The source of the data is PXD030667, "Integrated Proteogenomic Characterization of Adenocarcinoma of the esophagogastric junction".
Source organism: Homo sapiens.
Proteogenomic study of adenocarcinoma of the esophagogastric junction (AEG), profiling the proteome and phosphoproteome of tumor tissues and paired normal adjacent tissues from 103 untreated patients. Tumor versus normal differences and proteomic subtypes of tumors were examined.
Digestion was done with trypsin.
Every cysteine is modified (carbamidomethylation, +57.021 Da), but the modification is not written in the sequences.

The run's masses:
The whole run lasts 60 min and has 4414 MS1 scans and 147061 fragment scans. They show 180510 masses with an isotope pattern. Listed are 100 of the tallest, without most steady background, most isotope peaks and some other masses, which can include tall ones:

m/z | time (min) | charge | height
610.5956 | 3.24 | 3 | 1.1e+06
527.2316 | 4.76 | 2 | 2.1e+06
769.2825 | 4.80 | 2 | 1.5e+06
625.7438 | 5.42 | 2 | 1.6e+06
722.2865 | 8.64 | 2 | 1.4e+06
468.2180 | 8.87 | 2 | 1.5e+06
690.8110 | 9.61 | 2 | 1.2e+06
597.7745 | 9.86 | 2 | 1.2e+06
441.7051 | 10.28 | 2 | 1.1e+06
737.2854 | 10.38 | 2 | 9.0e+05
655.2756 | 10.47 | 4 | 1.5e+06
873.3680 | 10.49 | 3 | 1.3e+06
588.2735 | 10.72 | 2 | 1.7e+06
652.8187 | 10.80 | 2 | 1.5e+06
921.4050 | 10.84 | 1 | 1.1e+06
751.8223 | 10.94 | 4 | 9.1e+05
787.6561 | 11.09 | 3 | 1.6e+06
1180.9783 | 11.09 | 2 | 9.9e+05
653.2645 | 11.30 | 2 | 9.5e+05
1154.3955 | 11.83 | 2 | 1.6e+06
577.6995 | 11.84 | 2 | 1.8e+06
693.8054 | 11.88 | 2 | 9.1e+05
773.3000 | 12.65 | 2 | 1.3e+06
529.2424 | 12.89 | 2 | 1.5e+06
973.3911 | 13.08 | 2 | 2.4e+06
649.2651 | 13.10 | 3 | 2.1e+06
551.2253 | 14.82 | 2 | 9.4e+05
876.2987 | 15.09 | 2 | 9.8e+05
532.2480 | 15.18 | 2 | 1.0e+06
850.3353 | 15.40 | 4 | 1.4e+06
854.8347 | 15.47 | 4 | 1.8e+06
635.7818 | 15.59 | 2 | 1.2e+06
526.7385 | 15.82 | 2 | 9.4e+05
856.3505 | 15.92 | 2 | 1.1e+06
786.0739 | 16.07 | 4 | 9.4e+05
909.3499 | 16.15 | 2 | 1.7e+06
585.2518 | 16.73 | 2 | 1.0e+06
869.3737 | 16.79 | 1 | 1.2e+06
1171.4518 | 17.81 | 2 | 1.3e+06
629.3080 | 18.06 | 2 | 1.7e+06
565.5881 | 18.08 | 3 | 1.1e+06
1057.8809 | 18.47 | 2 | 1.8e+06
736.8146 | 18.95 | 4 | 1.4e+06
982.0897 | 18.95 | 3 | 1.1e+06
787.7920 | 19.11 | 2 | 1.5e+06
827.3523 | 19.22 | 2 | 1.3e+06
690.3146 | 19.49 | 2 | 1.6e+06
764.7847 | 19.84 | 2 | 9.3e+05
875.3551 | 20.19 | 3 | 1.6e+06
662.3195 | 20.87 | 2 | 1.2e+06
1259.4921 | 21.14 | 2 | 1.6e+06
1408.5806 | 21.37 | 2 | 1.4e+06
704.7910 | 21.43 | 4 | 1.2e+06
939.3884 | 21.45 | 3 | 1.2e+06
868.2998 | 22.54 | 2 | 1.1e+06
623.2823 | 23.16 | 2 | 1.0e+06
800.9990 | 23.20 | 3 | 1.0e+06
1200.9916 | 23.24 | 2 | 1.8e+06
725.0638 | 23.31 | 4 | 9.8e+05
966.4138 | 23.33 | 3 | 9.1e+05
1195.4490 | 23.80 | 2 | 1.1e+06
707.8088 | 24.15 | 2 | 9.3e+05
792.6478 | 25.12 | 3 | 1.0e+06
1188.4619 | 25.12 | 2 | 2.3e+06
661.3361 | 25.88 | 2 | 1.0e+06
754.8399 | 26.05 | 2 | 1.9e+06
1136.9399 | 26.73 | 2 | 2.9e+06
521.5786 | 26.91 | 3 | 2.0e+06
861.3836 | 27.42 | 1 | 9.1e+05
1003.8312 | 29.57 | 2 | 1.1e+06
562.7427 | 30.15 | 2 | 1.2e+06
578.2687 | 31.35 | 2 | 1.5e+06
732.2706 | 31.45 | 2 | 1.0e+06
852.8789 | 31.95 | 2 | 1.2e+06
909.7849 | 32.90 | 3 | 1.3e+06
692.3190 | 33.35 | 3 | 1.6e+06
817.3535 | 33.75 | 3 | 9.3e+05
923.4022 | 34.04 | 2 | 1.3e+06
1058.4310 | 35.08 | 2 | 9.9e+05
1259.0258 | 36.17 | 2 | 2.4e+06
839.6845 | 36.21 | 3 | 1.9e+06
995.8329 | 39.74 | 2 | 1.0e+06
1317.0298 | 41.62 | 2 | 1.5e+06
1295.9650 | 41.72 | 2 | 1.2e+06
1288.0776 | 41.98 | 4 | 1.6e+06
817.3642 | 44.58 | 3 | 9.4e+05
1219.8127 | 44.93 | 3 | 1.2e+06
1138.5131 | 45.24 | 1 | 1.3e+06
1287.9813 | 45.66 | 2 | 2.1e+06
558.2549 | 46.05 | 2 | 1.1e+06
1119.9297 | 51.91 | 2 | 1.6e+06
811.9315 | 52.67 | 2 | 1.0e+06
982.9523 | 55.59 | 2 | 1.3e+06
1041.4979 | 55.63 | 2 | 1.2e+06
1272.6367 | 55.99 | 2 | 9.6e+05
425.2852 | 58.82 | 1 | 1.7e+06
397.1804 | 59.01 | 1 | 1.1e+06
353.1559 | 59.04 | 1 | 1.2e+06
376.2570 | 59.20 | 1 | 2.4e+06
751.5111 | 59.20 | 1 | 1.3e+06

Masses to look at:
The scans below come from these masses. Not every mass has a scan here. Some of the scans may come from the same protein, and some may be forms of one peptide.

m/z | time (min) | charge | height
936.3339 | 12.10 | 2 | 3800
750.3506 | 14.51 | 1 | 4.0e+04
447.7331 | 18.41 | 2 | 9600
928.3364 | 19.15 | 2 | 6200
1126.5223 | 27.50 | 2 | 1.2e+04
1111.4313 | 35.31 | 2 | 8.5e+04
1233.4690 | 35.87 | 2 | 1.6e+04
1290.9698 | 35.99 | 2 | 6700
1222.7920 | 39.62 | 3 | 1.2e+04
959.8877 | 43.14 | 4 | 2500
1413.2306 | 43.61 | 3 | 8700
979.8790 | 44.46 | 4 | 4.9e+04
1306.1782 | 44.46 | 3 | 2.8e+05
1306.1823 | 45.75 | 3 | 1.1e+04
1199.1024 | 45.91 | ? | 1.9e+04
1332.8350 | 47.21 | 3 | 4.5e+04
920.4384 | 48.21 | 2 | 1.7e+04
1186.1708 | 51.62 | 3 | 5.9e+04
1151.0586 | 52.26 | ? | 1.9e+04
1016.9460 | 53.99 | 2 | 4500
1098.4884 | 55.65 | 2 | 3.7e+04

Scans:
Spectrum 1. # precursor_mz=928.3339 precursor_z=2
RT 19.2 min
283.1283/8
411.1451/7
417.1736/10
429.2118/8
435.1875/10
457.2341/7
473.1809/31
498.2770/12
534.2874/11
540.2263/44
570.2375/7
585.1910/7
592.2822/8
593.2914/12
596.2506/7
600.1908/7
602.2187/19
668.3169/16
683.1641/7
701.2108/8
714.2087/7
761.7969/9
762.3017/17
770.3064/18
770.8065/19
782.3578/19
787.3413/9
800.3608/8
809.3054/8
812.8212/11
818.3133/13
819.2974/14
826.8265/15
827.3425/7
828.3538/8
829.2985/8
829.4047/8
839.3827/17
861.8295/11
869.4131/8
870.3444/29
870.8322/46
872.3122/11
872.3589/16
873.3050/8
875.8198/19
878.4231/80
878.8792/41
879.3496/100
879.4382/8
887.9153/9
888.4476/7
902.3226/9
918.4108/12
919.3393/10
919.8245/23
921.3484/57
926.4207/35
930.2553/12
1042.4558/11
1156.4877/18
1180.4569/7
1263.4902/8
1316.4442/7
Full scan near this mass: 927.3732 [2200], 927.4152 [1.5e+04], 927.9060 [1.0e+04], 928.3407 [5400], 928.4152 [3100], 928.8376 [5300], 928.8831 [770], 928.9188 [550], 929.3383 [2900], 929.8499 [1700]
Identified fragments: prec-H3PO4^2 at 879.3496 | y5 at 540.2263 | y9 at 926.4207 | b5-H3PO4 at 473.1809 | prec-NH3^2 at 919.8245 | y7 at 782.3578 | b16^2 at 875.8198 | y15-H3PO4^2 isotope at 770.8065 | b6-H3PO4 at 602.2187 | y15-H3PO4^2 at 770.3064 | y11 at 1156.4877 | y8 at 839.3827 | y6 at 668.3169 | b16-H3PO4^2 at 826.8265 | y15^2 at 819.2974 | b8 at 930.2553 | prec-H2O^2 at 919.3393 | int PSSY at 435.1875 | b6-NH3 at 683.1641 | b12 at 1316.4442 | y11-NH3^2 at 570.2375
Best match: SMGS[+79.9663]QEDDSGNKPSSYS - 95%
From: COP9 signalosome complex subunit 3 (COPS3, Q9UNS2)

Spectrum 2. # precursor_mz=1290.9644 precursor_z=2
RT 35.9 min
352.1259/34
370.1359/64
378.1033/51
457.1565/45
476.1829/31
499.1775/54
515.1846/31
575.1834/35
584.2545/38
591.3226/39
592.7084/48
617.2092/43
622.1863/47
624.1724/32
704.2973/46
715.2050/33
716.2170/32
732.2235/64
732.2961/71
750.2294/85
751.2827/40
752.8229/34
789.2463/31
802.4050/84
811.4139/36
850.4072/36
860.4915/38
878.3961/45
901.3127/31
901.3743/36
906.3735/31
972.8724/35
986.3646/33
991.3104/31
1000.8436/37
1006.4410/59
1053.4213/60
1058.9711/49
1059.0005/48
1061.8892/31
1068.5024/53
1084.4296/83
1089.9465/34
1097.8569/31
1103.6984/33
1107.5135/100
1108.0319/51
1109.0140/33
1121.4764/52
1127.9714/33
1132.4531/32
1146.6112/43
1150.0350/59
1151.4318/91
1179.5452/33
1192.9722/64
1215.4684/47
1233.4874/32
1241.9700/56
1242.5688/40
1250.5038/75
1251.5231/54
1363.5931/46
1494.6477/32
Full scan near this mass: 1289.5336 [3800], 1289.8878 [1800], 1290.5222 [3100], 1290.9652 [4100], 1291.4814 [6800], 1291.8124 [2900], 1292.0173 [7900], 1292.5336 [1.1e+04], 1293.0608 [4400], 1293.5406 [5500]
Identified fragments: y6 at 750.2294 | b11 at 1250.5038 | y6-H2O at 732.2235 | b19-H3PO4^2 at 1053.4213 | b9 at 1006.4410 | prec-H3PO4^2 at 1241.9700 | b10 at 1121.4764 | y5 at 622.1863 | b12 at 1363.5931 | y9-H3PO4 at 991.3104
Best match: DLGHPVEEEDELES[+79.9663]GDQEDEDD - 90%
From: General vesicular transport factor p115 (USO1, O60763)

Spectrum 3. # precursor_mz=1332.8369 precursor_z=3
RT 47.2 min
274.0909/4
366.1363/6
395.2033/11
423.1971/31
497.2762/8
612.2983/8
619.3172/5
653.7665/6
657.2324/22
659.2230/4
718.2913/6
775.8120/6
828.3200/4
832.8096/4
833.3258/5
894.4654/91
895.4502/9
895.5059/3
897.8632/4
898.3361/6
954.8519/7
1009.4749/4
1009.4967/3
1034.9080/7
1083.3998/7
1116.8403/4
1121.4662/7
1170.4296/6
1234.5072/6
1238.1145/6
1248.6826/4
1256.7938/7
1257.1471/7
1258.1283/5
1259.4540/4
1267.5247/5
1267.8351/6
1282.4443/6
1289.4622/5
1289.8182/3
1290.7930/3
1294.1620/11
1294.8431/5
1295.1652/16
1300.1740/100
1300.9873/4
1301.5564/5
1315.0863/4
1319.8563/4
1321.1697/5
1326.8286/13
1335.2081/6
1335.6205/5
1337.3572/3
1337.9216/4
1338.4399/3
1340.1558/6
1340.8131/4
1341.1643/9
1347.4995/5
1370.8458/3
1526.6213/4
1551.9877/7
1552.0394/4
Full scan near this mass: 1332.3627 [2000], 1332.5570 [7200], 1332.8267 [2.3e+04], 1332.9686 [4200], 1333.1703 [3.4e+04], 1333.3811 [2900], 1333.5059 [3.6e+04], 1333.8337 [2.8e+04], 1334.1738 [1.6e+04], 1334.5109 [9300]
Identified fragments: prec-H3PO4^3 at 1300.1740 | y8 at 894.4654 | b4 at 423.1971 | prec-H2O^3 at 1326.8286 | a4 at 395.2033 | y4 at 497.2762 | y5 at 612.2983 | y16^2 at 954.8519 | y32^3 at 1256.7938 | b10 at 1121.4662 | y18^2 at 1083.3998 | b6 at 619.3172 | y14^2 at 832.8096 | y9 at 1009.4967
Best match: DLGHPVEEEDELES[+79.9663]GDQEDEDDES[+79.9663]EDPGKDLDHI - 90%
From: General vesicular transport factor p115 (USO1, O60763)

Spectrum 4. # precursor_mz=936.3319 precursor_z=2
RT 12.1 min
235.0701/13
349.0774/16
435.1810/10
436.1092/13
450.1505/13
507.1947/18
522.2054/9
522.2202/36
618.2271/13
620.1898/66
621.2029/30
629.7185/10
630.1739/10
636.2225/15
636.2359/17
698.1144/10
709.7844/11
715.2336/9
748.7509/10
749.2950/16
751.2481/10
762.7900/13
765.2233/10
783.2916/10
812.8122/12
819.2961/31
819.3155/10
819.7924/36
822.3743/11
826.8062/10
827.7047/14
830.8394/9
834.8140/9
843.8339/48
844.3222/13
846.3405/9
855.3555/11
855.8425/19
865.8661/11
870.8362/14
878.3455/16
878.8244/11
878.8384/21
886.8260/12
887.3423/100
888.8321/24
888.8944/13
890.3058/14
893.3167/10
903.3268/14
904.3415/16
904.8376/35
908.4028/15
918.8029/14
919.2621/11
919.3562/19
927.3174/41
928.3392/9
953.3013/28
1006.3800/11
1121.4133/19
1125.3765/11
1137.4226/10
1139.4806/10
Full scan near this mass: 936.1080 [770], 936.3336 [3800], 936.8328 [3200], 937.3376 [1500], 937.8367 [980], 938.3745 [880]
Identified fragments: prec-H3PO4^2 at 887.3423 | y5 at 620.1898 | y16-H3PO4^2 at 843.8339 | prec-H2O^2 at 927.3174 | y15^2 isotope at 819.7924 | y5-H3PO4 at 522.2202 | y15^2 at 819.2961 | b9 at 953.3013 | y10 at 1121.4133 | y8 at 919.3562 | b5 at 507.1947 | b6 at 636.2359 | y9-H3PO4 at 908.4028 | b2 at 235.0701 | y3 at 436.1092 | b6-H2O at 618.2271 | y7-H2O at 844.3222 | y9 at 1006.3800 | b14-H2O^2 at 709.7844 | b7 at 751.2481 | b16-H3PO4^2 at 834.8140
Best match: SM[+15.9949]GSQEDDSGNKPSS[+79.9663]YS - 55%; alternatively SM[+15.9949]GSQEDDSGNKPSSYS[+79.9663] - 30%; alternatively SM[+15.9949]GSQEDDSGNKPSSY[+79.9663]S - 10%; alternatively SM[+15.9949]GSQEDDSGNKPS[+79.9663]SYS - 5%
From: COP9 signalosome complex subunit 3 (COPS3, Q9UNS2)

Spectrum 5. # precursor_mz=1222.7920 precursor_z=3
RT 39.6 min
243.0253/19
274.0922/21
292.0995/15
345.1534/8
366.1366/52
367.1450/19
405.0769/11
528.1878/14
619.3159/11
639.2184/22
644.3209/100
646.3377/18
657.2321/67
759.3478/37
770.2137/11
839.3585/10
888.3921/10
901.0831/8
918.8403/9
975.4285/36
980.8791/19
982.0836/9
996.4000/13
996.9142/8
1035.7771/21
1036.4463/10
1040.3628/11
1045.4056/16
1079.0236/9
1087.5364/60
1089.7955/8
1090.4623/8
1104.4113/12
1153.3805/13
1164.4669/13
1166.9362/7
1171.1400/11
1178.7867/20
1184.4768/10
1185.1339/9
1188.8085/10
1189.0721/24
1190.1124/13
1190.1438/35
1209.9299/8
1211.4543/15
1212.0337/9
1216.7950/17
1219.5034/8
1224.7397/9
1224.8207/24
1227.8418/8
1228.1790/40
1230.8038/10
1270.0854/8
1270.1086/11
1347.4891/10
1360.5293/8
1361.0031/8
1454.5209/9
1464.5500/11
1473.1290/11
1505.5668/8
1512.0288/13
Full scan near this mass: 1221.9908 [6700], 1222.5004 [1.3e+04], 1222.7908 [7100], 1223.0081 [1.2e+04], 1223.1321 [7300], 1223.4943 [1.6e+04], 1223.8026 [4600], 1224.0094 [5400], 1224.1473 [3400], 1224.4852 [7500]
Identified fragments: y6 at 644.3209 | y7 at 759.3478 | y9 at 975.4285 | prec-H3PO4^3 at 1190.1438 | prec-H2O^3 at 1216.7950 | b26^2 at 1512.0288 | b6 at 619.3159 | y8 at 888.3921 | b25^2 at 1454.5209 | y11 at 1219.5034 | b20^2 at 1166.9362
Best match: DLGHPVEEEDELES[+79.9663]GDQEDEDDESEDPGKDLD - 60%
From: General vesicular transport factor p115 (USO1, O60763), if the peptide is right

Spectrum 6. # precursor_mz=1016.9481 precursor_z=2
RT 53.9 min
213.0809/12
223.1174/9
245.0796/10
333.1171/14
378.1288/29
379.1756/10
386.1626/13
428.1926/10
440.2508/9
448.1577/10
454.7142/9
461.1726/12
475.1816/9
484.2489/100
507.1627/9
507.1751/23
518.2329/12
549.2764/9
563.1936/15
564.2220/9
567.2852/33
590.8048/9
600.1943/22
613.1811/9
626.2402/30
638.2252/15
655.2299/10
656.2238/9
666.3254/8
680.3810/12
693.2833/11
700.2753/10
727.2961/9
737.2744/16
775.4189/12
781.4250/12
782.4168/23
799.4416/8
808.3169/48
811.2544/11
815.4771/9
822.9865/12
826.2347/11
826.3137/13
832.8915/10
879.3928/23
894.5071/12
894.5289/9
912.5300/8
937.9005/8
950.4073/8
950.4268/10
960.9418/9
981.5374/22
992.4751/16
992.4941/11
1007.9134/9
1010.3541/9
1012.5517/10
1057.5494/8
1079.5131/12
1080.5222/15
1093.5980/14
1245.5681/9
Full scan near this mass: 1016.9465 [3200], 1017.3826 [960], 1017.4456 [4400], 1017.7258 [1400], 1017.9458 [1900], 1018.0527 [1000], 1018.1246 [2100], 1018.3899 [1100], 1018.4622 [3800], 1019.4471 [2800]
Identified fragments: y4 at 484.2489 | b7-H2O at 808.3169 | y5-H3PO4 at 567.2852 | b3 at 378.1288 | b4 at 507.1751 | y7 at 879.3928 | y9-H3PO4 at 981.5374 | b6-H2O at 737.2744 | y8 at 992.4751 | y9 isotope at 1080.5222 | b7 at 826.3137 | y6-H3PO4 at 680.3810 | y7-H3PO4 at 781.4250 | y9 at 1079.5131 | y8-H3PO4 at 894.5071
Best match: FDDEFTAQSITIT[+79.9663]PPDR - 99%
From: RAC-beta serine/threonine-protein kinase (AKT2, P31751)

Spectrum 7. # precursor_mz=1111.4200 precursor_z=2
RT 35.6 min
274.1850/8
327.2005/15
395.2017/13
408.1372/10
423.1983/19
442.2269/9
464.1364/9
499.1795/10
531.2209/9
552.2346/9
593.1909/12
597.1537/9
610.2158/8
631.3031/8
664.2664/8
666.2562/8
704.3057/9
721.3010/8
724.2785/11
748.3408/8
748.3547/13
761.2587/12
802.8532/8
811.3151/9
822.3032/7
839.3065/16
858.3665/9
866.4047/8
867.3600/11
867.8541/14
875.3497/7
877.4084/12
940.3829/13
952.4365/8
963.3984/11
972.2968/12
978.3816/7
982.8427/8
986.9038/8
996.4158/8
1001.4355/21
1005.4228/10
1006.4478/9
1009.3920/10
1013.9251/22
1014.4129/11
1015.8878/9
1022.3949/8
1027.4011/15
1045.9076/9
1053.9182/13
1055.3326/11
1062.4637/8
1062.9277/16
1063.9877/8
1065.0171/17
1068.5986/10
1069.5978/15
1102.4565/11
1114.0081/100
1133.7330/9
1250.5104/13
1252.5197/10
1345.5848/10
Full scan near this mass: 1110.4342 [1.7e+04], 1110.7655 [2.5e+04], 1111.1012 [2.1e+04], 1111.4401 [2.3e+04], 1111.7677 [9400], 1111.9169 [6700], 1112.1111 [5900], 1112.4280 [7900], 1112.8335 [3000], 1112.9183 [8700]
Identified fragments: b4 at 423.1983 | b16-H3PO4^2 isotope at 867.8541 | b11 at 1250.5104 | a4 at 395.2017 | b7 at 748.3547 | y18^2 at 1053.9182 | y7-H3PO4 at 761.2587 | b8 at 877.4084 | b16-H3PO4^2 at 867.3600 | b12-H2O at 1345.5848 | b10-H2O^2 at 552.2346 | b9 at 1006.4478
Best match: DLGHPVEEEDELES[+79.9663]GDQED - 90%
From: General vesicular transport factor p115 (USO1, O60763)

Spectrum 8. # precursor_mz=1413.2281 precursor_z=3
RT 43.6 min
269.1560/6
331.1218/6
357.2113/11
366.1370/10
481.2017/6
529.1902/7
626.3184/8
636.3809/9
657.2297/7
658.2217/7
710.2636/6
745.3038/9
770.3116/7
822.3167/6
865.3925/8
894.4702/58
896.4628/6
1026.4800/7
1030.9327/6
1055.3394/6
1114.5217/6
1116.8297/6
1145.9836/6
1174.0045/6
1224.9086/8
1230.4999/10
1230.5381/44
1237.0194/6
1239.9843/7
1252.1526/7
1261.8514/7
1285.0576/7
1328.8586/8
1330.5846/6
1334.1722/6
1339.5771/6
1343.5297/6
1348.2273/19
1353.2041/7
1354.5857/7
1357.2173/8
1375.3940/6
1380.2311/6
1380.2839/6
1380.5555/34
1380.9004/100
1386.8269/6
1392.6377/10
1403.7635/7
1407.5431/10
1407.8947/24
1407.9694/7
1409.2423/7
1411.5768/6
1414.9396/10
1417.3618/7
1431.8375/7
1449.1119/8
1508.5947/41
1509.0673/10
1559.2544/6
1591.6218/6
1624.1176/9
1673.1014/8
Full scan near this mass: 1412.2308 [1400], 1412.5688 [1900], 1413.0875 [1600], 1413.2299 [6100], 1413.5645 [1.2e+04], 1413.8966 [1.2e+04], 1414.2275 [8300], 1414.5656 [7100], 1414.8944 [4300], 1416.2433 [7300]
Identified fragments: prec-H3PO4^3 isotope at 1380.9004 | y8 at 894.4702 | prec-H3PO4^3 at 1380.5555 | b3 at 357.2113 | prec-NH3^3 at 1407.5431 | y2 at 269.1560 | b21-H3PO4^2 at 1174.0045
Best match: LKDLGHPVEEEDELES[+79.9663]GDQEDEDDES[+79.9663]EDPGKDLDHI - 60%
From: General vesicular transport factor p115 (USO1, O60763), if the peptide is right

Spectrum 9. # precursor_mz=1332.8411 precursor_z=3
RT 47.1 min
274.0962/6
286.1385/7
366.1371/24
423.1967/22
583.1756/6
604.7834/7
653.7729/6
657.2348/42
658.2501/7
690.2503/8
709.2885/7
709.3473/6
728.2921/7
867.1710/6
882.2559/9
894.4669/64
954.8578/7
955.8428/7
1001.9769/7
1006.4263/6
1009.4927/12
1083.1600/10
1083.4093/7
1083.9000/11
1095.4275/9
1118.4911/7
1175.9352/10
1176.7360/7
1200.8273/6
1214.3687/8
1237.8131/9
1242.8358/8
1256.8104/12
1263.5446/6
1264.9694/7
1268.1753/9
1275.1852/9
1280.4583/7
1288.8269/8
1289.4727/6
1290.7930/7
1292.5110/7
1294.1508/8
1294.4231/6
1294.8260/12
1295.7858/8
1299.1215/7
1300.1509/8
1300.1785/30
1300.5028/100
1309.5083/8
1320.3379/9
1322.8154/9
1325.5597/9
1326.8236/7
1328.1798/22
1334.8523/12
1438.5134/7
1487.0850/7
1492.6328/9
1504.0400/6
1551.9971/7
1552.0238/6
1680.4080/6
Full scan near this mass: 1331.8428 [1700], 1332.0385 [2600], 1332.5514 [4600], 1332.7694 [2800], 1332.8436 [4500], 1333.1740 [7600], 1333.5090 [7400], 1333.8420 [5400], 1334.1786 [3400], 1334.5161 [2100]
The same precursor as scan 3 and at about the same time. Recurring here: scan 3's b4, y8, y9, y16^2 and y18^2.
Identified fragments: prec-H3PO4^3 isotope at 1300.5028 | y8 at 894.4669 | prec-H3PO4^3 at 1300.1785 | b4 at 423.1967 | y9 at 1009.4927 | b13 at 1492.6328 | b3 at 286.1385 | y16^2 at 954.8578 | y12-NH3^2 at 709.2885 | y24^2 at 1438.5134 | prec-H2O^3 at 1326.8236 | y18^2 at 1083.4093 | b26^2 at 1552.0238
Best match: DLGHPVEEEDELES[+79.9663]GDQEDEDDES[+79.9663]EDPGKDLDHI - 60%
From: General vesicular transport factor p115 (USO1, O60763), if the peptide is right

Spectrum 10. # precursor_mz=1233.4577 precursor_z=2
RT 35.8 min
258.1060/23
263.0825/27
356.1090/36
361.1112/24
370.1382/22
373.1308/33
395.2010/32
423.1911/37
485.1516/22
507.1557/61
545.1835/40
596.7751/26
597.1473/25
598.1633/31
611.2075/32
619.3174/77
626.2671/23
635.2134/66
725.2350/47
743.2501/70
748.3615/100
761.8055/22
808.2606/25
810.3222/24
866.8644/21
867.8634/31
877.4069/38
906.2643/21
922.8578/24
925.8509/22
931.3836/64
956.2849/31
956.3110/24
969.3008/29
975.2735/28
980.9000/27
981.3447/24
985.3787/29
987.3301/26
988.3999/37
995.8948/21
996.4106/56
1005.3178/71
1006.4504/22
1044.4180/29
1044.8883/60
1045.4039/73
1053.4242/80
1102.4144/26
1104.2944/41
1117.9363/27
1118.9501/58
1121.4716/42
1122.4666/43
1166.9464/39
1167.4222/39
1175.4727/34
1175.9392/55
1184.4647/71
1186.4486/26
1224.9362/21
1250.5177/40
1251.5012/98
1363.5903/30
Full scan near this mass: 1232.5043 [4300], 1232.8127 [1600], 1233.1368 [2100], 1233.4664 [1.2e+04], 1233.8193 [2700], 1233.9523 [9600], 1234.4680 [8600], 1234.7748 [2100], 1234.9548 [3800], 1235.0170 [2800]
Relative to scan 2, the neutral mass is about 115.01 Da lighter. Shared peaks include that scan's b9, b10, b11 and b12. Moved by the same mass: scan 2's y6 to 635.2134 (y5 here).
Identified fragments: b7 at 748.3615 | b19-H3PO4^2 at 1053.4242 | b6 at 619.3174 | y9-H3PO4 at 1005.3178 | prec-H3PO4^2 at 1184.4647 | y5 at 635.2134 | b17-H3PO4^2 at 931.3836 | y4 at 507.1557 | b18^2 at 1044.8883 | y20^2 at 1175.9392 | b10 isotope at 1122.4666 | b10 at 1121.4716 | b11 at 1250.5177 | y20-NH3^2 at 1167.4222 | b20^2 at 1166.9464 | b8 at 877.4069 | b4 at 423.1911 | a4 at 395.2010 | b12 at 1363.5903 | b20-H3PO4^2 at 1117.9363 | y2 at 263.0825 | b19^2 at 1102.4144 | int QE at 258.1060 | b9 at 1006.4504 | b18-H3PO4^2 at 995.8948 | prec-NH3^2 at 1224.9362
Best match: DLGHPVEEEDELES[+79.9663]GDQEDED - 99%
From: General vesicular transport factor p115 (USO1, O60763)

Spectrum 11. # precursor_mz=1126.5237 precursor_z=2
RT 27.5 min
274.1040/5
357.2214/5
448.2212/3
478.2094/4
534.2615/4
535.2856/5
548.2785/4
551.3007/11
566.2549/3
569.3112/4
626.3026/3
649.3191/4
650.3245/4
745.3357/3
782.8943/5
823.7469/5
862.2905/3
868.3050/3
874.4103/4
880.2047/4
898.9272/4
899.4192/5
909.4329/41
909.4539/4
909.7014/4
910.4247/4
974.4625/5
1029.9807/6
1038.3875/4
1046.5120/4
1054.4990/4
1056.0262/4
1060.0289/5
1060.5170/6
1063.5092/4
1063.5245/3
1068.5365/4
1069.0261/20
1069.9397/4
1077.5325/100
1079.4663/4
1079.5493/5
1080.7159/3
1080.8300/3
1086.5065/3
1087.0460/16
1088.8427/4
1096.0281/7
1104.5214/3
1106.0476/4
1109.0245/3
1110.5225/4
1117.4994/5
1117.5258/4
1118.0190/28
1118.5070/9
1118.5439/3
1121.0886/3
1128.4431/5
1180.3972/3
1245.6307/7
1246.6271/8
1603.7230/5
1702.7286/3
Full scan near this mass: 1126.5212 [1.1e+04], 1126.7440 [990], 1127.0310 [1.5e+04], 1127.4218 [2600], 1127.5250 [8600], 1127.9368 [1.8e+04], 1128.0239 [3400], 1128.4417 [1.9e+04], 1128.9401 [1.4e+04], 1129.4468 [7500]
Identified fragments: prec-H3PO4^2 at 1077.5325 | y8 at 909.4329 | prec-NH3^2 at 1118.0190 | b5 at 551.3007 | b12-H3PO4 isotope at 1246.6271 | b12-H3PO4 at 1245.6307 | int LSR at 357.2214 | b14 at 1603.7230 | prec-H2O^2 at 1117.5258 | y5 at 548.2785 | y6 at 649.3191 | b10-NH3 at 1046.5120 | b10 at 1063.5245
Best match: GHLSRPEAQSLS[+79.9663]PYTTSANR - 90%
From: Metastasis-associated protein MTA2 (MTA2, O94776)

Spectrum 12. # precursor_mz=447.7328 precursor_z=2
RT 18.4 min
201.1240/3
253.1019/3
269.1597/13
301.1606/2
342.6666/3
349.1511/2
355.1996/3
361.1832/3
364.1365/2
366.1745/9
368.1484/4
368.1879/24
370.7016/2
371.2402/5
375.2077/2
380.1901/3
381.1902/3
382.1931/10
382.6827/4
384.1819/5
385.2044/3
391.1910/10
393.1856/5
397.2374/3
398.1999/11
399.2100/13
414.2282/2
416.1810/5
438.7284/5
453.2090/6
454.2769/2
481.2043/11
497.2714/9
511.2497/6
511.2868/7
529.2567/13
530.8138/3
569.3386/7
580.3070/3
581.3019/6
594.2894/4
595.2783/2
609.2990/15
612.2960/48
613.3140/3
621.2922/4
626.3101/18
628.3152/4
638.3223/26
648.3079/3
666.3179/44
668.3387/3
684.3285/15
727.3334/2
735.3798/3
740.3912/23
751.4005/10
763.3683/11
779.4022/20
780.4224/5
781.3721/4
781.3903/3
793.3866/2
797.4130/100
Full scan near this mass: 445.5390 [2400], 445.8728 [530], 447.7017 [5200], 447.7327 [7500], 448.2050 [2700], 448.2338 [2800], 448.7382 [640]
Identified fragments: y7 at 797.4130 | y5 at 612.2960 | y6 at 740.3912 | y7-H2O at 779.4022 | b6 at 626.3101 | y7^2 at 399.2100 | y2 at 269.1597 | b7 at 763.3683 | int DLDH at 481.2043 | b4 at 398.1999 | b7^2 at 382.1931 | y3-H2O at 366.1745 | y4 at 497.2714 | b5 at 511.2868 | prec-H2O^2 at 438.7284 | y3 at 384.1819 | y5-H2O at 594.2894 | a7 at 735.3798 | b4-H2O at 380.1901 | y6^2 at 370.7016
Best match: PGKDLDHI - 99%
From: General vesicular transport factor p115 (USO1, O60763)

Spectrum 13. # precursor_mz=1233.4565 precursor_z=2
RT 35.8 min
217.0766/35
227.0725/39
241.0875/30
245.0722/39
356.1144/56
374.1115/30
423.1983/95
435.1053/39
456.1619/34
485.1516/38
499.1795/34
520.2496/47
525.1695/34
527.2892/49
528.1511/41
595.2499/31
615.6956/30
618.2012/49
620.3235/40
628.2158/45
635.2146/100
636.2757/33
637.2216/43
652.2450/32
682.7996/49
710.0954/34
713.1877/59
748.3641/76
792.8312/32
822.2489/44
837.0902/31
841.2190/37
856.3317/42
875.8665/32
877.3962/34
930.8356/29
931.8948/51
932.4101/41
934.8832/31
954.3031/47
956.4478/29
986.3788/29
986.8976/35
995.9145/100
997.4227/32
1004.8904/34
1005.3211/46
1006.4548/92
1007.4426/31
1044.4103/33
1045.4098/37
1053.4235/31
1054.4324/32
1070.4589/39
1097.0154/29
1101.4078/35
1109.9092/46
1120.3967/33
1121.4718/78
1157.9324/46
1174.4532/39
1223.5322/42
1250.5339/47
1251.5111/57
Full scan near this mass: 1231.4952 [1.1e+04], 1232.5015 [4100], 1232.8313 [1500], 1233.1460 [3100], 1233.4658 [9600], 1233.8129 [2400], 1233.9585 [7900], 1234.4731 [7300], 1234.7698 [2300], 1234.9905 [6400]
The same precursor as scan 10 and at about the same time. Recurring here: that scan's b4, b7, b8, b9, b10, b11 and y5.
Identified fragments: y5 at 635.2146 | b18-H3PO4^2 at 995.9145 | b4 at 423.1983 | b9 at 1006.4548 | b10 at 1121.4718 | b7 at 748.3641 | b5 at 520.2496 | b11 at 1250.5339 | y9-H3PO4 at 1005.3211 | b20-H2O^2 at 1157.9324 | y2-H2O at 245.0722 | b8 at 877.3962 | b19-H3PO4^2 at 1053.4235
Best match: DLGHPVEEEDELES[+79.9663]GDQEDED - 99%
From: General vesicular transport factor p115 (USO1, O60763)

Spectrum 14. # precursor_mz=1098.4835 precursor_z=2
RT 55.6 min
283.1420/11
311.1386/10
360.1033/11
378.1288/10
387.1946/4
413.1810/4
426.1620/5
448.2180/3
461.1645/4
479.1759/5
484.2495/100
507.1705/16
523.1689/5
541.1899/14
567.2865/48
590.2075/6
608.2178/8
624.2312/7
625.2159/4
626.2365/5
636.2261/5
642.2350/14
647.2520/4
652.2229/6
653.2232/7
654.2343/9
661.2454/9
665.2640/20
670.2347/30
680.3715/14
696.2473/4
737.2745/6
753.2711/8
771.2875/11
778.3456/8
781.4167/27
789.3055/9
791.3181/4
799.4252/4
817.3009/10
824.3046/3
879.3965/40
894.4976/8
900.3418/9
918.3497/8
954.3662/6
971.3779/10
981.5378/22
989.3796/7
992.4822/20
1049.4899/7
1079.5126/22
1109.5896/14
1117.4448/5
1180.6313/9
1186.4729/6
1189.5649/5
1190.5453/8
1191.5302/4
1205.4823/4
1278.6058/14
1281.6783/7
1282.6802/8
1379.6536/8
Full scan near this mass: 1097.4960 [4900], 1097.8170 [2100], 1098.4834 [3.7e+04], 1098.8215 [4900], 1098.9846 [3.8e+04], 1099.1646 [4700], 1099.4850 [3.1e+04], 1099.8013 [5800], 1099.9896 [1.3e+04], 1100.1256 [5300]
Compared with scan 6, the neutral mass is about 163.07 Da heavier. The peaks in common include scan 6's y4, y7, y8 and y9. Shifted by that mass: that scan's b3 to 541.1899 (b4 here), b4 to 670.2347 (b5 here), b7 to 989.3796 (b8 here).
Identified fragments: y4 at 484.2495 | y5-H3PO4 at 567.2865 | y7 at 879.3965 | b5 at 670.2347 | y7-H3PO4 at 781.4167 | y9-H3PO4 at 981.5378 | y9 at 1079.5126 | y8 at 992.4822 | y5 at 665.2640 | int FDDE at 507.1705 | y10-H3PO4 at 1109.5896 | b4 at 541.1899 | y6-H3PO4 at 680.3715 | a5 at 642.2350 | y11 at 1278.6058 | a2 at 283.1420 | int DDE at 360.1033 | int FDD at 378.1288 | b6 at 817.3009 | b8-H2O at 971.3779 | b2 at 311.1386 | y11-H3PO4 at 1180.6313 | a6 at 789.3055 | b7-H2O at 900.3418 | y12 at 1379.6536 | y12-H3PO4 isotope at 1282.6802 | y8-H3PO4 at 894.4976 | b7 at 918.3497 | y10-NH3 at 1190.5453 | y6 at 778.3456 | prec-H3PO4^2 at 1049.4899 | b8 at 989.3796 | y12-H3PO4 at 1281.6783 | b10-H2O at 1186.4729 | b5-H2O at 652.2229 | b3 at 426.1620 | b9 at 1117.4448 | y10-H2O at 1189.5649 | y3 at 387.1946 | y5-H2O at 647.2520 | int FTAQ at 448.2180
Best match: YFDDEFTAQSITIT[+79.9663]PPDR - 99%
From: RAC-beta serine/threonine-protein kinase (AKT2, P31751)

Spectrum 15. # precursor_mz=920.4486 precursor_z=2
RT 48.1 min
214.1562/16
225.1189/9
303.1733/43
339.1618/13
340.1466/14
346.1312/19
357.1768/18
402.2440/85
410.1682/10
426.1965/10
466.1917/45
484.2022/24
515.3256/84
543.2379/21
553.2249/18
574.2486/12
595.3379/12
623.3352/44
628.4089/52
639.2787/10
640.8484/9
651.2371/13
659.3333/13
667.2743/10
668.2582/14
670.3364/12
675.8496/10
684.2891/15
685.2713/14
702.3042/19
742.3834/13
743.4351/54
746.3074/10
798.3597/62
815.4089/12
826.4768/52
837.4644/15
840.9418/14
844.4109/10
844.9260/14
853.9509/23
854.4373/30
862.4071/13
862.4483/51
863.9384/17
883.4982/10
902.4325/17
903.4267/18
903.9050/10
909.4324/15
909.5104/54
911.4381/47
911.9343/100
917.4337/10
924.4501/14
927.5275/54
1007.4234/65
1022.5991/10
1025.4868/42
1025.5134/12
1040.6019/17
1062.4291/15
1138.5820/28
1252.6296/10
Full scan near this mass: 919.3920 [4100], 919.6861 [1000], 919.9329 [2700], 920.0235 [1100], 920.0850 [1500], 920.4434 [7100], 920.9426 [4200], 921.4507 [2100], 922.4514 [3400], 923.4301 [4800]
Identified fragments: prec-NH3^2 at 911.9343 | y3 at 402.2440 | y4 at 515.3256 | b8-NH3 at 798.3597 | y8-H3PO4 at 927.5275 | y6 at 743.4351 | y5 at 628.4089 | y7-H3PO4 at 826.4768 | prec-H2O^2 at 911.4381 | y2 at 303.1733 | y9 at 1138.5820 | b5-NH3 at 484.2022 | int SGSN at 346.1312 | b7 at 702.3042 | b3 at 357.1768 | y9-H3PO4 at 1040.6019 | a2 at 214.1562 | b7-H2O at 684.2891 | b3-NH3 at 340.1466 | b7-NH3 at 685.2713 | y7 at 924.4501 | b3-H2O at 339.1618 | y11^2 at 670.3364 | y8 at 1025.5134 | b4-H2O at 426.1965 | y10 at 1252.6296 | b2-NH3 at 225.1189
Best match: QIDSGSNLTT[+79.9663]DLIVQR - 99%
From: Ethanolamine-phosphate cytidylyltransferase (PCYT2, Q99447)

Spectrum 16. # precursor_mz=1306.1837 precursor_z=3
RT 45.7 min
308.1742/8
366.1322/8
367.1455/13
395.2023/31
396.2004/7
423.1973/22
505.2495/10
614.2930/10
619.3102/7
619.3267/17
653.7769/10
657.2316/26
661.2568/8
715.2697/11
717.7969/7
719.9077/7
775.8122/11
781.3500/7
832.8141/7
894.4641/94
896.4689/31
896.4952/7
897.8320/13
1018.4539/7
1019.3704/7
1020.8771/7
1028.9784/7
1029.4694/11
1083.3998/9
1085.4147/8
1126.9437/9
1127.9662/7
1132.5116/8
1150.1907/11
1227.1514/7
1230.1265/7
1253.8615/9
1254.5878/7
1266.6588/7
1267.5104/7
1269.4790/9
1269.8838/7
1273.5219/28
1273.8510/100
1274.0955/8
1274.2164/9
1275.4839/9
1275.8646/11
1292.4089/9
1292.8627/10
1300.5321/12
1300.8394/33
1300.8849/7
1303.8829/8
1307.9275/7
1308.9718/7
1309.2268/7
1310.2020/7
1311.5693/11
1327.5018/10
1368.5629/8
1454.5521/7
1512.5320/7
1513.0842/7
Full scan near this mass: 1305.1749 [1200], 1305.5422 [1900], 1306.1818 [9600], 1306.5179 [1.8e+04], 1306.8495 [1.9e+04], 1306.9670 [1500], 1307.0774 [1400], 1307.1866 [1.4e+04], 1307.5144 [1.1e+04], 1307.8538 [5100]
Against scan 3, this peptide measures about 79.96 Da lighter. Recurring here: scan 3's b4, y8, y14^2 and y18^2.
Identified fragments: prec-H3PO4^3 isotope at 1273.8510 | y8 at 894.4641 | a4 at 395.2023 | prec-H3PO4^3 at 1273.5219 | b4 at 423.1973 | y9^2 at 505.2495 | b20^2 at 1126.9437 | y18^2 at 1083.3998 | y14^2 at 832.8141 | y17^2 at 1019.3704 | y12^2 at 717.7969
Best match: DLGHPVEEEDELESGDQEDEDDES[+79.9663]EDPGKDLDHI - 55%
From: General vesicular transport factor p115 (USO1, O60763), if the peptide is right

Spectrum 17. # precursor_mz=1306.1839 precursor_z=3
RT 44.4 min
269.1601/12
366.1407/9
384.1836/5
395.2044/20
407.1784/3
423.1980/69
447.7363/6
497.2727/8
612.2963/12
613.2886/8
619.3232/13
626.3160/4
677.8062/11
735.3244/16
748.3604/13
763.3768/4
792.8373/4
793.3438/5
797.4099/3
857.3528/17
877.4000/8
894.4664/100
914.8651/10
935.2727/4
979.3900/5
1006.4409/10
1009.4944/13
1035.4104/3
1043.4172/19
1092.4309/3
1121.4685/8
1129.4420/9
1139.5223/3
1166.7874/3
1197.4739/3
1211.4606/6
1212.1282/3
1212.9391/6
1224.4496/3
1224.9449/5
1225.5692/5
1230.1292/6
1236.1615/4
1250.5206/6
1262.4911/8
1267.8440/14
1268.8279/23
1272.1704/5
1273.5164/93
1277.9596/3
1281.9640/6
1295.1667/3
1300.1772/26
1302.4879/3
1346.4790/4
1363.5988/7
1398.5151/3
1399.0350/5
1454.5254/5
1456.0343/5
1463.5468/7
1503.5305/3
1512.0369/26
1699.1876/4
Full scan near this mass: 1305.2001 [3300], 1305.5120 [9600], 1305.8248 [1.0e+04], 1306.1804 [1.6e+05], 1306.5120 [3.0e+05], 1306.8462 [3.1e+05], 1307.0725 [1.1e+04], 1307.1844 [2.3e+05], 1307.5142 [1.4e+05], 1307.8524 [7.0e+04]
Against scan 3, this peptide measures about 79.96 Da lighter. Shared peaks include scan 3's b4, b6, b10, y4, y5, y8 and y9. Moved by the same mass, divided by the ion's charge: that scan's y14^2 to 792.8373, y16^2 to 914.8651, y18^2 to 1043.4172.
Identified fragments: y8 at 894.4664 | prec-H3PO4^3 at 1273.5164 | b4 at 423.1980 | b26^2 at 1512.0369 | prec-H2O^3 at 1300.1772 | a4 at 395.2044 | y18^2 at 1043.4172 | y15^2 at 857.3528 | y13^2 at 735.3244 | b6 at 619.3232 | b7 at 748.3604 | y9 at 1009.4944 | y2 at 269.1601 | y5 at 612.2963 | y12^2 at 677.8062 | y16^2 at 914.8651 | b9 at 1006.4409 | y20^2 at 1129.4420 | y4 at 497.2727 | b8 at 877.4000 | b10 at 1121.4685 | y11^2 at 613.2886 | b12 at 1363.5988 | y8^2 at 447.7363 | b22^2 at 1281.9640 | y21^2 at 1212.9391 | b11 at 1250.5206 | b21^2 isotope at 1224.9449 | y25^2 at 1456.0343 | y11 at 1225.5692 | y14^2 isotope at 793.3438 | y3 at 384.1836 | y17^2 at 979.3900 | b25^2 at 1454.5254 | y14^2 at 792.8373 | b23^2 at 1346.4790 | int PGKDLD at 626.3160 | y7 at 797.4099 | y24^2 at 1398.5151 | y19-NH3^2 at 1092.4309 | b21^2 at 1224.4496 | b26-NH3^2 at 1503.5305
Best match: DLGHPVEEEDELES[+79.9663]GDQEDEDDESEDPGKDLDHI - 99%
From: General vesicular transport factor p115 (USO1, O60763)

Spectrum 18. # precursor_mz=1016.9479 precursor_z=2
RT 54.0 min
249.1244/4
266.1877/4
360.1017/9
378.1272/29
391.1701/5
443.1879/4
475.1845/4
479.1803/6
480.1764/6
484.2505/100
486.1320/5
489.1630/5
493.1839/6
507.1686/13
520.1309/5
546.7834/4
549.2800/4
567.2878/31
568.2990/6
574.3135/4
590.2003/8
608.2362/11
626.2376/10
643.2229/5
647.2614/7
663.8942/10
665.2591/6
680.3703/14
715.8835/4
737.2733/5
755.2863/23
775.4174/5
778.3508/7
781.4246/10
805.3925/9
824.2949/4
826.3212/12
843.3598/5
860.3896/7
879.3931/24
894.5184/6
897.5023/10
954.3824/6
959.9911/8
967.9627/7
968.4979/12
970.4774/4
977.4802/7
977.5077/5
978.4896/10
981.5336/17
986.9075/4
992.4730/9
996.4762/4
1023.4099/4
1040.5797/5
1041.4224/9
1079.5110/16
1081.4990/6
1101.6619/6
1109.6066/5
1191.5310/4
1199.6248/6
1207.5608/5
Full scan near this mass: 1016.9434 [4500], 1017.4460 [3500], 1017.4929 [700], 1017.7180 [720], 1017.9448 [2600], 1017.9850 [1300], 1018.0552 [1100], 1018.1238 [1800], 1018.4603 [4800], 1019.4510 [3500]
Same precursor as scan 6 and at about the same time. Recurring here: that scan's b3, b4, b7, y4, y7, y8 and y9.
Identified fragments: y4 at 484.2505 | y5-H3PO4 at 567.2878 | b3 at 378.1272 | y7 at 879.3931 | b6 at 755.2863 | y9-H3PO4 at 981.5336 | y9 at 1079.5110 | y6-H3PO4 at 680.3703 | b4 at 507.1686 | b7 at 826.3212 | y7-H3PO4 at 781.4246 | y8 at 992.4730 | b9 at 1041.4224 | int DDE at 360.1017 | y5-H2O at 647.2614 | prec-H3PO4^2 at 967.9627 | y6 at 778.3508 | y5 at 665.2591 | b8 at 954.3824 | b4-H2O at 489.1630 | y10 at 1207.5608 | b6-H2O at 737.2733 | y10-H3PO4 at 1109.6066 | b9-H2O at 1023.4099 | int FT at 249.1244
Best match: FDDEFTAQSITIT[+79.9663]PPDR - 99%
From: RAC-beta serine/threonine-protein kinase (AKT2, P31751)

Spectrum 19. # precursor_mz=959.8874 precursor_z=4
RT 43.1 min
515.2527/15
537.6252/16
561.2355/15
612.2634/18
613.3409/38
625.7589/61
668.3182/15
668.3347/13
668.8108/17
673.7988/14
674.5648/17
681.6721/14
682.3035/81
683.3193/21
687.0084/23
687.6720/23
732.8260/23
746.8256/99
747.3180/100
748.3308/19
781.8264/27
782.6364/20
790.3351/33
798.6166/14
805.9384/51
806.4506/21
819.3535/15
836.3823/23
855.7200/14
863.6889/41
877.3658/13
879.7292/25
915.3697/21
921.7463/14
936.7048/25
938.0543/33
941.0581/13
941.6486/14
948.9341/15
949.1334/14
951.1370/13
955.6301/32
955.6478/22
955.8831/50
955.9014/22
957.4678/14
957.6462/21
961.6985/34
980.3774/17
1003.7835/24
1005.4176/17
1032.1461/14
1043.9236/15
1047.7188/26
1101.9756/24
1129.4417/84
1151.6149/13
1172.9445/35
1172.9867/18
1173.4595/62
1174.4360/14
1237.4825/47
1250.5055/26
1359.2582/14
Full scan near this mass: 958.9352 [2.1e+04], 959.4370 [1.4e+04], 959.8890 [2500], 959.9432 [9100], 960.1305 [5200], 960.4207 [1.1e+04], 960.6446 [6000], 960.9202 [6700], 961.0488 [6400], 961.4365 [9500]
Compared with scan 17, this peptide measures about 80.01 Da lighter. Recurring here: scan 17's b11 and y20^2. Moved by the same mass, divided by the ion's charge: that scan's y21^2 to 1172.9445.
Identified fragments: b13^2 at 746.8256 | y20^2 at 1129.4417 | b12^2 at 682.3035 | b11^2 at 625.7589 | prec-NH3^4 isotope at 955.8831 | y22^2 at 1237.4825 | y21^2 at 1172.9445 | b14^2 at 790.3351 | prec-NH3^4 at 955.6301 | b11 at 1250.5055 | y12-H2O^2 at 668.8108 | b10^2 at 561.2355
Best match: DLGHPVEEEDELESGDQEDEDDESEDPGKDLDHI - 60%
From: General vesicular transport factor p115 (USO1, O60763), if the peptide is right

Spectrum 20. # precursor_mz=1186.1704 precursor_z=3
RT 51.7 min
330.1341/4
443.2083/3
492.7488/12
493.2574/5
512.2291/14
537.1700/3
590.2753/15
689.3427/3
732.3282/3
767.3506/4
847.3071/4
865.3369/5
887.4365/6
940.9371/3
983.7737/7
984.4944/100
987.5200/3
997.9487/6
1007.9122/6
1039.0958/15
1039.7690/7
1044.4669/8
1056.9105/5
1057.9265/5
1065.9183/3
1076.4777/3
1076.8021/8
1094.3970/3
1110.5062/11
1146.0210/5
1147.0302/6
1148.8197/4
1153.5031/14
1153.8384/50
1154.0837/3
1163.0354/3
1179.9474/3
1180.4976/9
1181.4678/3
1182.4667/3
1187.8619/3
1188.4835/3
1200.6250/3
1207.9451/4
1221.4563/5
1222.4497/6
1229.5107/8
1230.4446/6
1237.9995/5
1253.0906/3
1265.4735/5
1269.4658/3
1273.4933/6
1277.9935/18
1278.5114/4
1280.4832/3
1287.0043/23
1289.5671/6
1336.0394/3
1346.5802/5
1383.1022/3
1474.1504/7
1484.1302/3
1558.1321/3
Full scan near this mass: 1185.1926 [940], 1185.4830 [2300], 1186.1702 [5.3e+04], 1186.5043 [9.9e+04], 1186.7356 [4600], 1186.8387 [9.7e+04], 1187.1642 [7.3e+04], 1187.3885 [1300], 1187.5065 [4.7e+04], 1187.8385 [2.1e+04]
Identified fragments: -
Best match: no confident match

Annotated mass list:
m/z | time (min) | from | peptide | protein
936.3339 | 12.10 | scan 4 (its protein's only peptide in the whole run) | SM[+15.9949]GSQEDDSGNKPSS[+79.9663]YS (site uncertain) | COPS3 (rests on one peptide)
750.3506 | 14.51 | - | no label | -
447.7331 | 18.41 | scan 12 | PGKDLDHI | USO1
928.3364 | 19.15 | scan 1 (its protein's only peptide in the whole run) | SMGS[+79.9663]QEDDSGNKPSSYS | COPS3 (rests on one peptide)
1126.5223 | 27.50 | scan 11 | GHLSRPEAQSLS[+79.9663]PYTTSANR | MTA2
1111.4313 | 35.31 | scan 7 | DLGHPVEEEDELES[+79.9663]GDQED | USO1
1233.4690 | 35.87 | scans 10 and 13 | DLGHPVEEEDELES[+79.9663]GDQEDED | USO1
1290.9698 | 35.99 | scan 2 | DLGHPVEEEDELES[+79.9663]GDQEDEDD | USO1
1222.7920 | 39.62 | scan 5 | DLGHPVEEEDELES[+79.9663]GDQEDEDDESEDPGKDLD (uncertain) | USO1, if the peptide is right
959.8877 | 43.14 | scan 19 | DLGHPVEEEDELESGDQEDEDDESEDPGKDLDHI (uncertain) | USO1, if the peptide is right
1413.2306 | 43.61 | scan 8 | LKDLGHPVEEEDELES[+79.9663]GDQEDEDDES[+79.9663]EDPGKDLDHI (uncertain) | USO1, if the peptide is right
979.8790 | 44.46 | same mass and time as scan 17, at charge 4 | DLGHPVEEEDELES[+79.9663]GDQEDEDDESEDPGKDLDHI | USO1
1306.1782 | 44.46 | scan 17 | DLGHPVEEEDELES[+79.9663]GDQEDEDDESEDPGKDLDHI | USO1
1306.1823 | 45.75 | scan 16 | DLGHPVEEEDELESGDQEDEDDES[+79.9663]EDPGKDLDHI (uncertain) | USO1, if the peptide is right
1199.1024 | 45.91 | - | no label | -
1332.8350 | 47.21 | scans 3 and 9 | DLGHPVEEEDELES[+79.9663]GDQEDEDDES[+79.9663]EDPGKDLDHI | USO1
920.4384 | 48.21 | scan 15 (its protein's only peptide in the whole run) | QIDSGSNLTT[+79.9663]DLIVQR | PCYT2 (rests on one peptide)
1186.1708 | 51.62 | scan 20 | no label | -
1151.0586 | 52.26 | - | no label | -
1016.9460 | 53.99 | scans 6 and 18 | FDDEFTAQSITIT[+79.9663]PPDR | AKT2
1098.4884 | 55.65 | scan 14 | YFDDEFTAQSITIT[+79.9663]PPDR | AKT2

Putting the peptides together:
- Scans 2, 3, 7, 10, 12, 13 and 17: 5 peptides of General vesicular transport factor p115 (USO1, O60763). These scans cover residues 929-962 of its 962 residues. Scans 5, 8, 9, 16 and 19 may belong here too.
- Scans 6, 14 and 18: 2 peptides of RAC-beta serine/threonine-protein kinase (AKT2, P31751). These scans cover residues 438-455 of its 481 residues.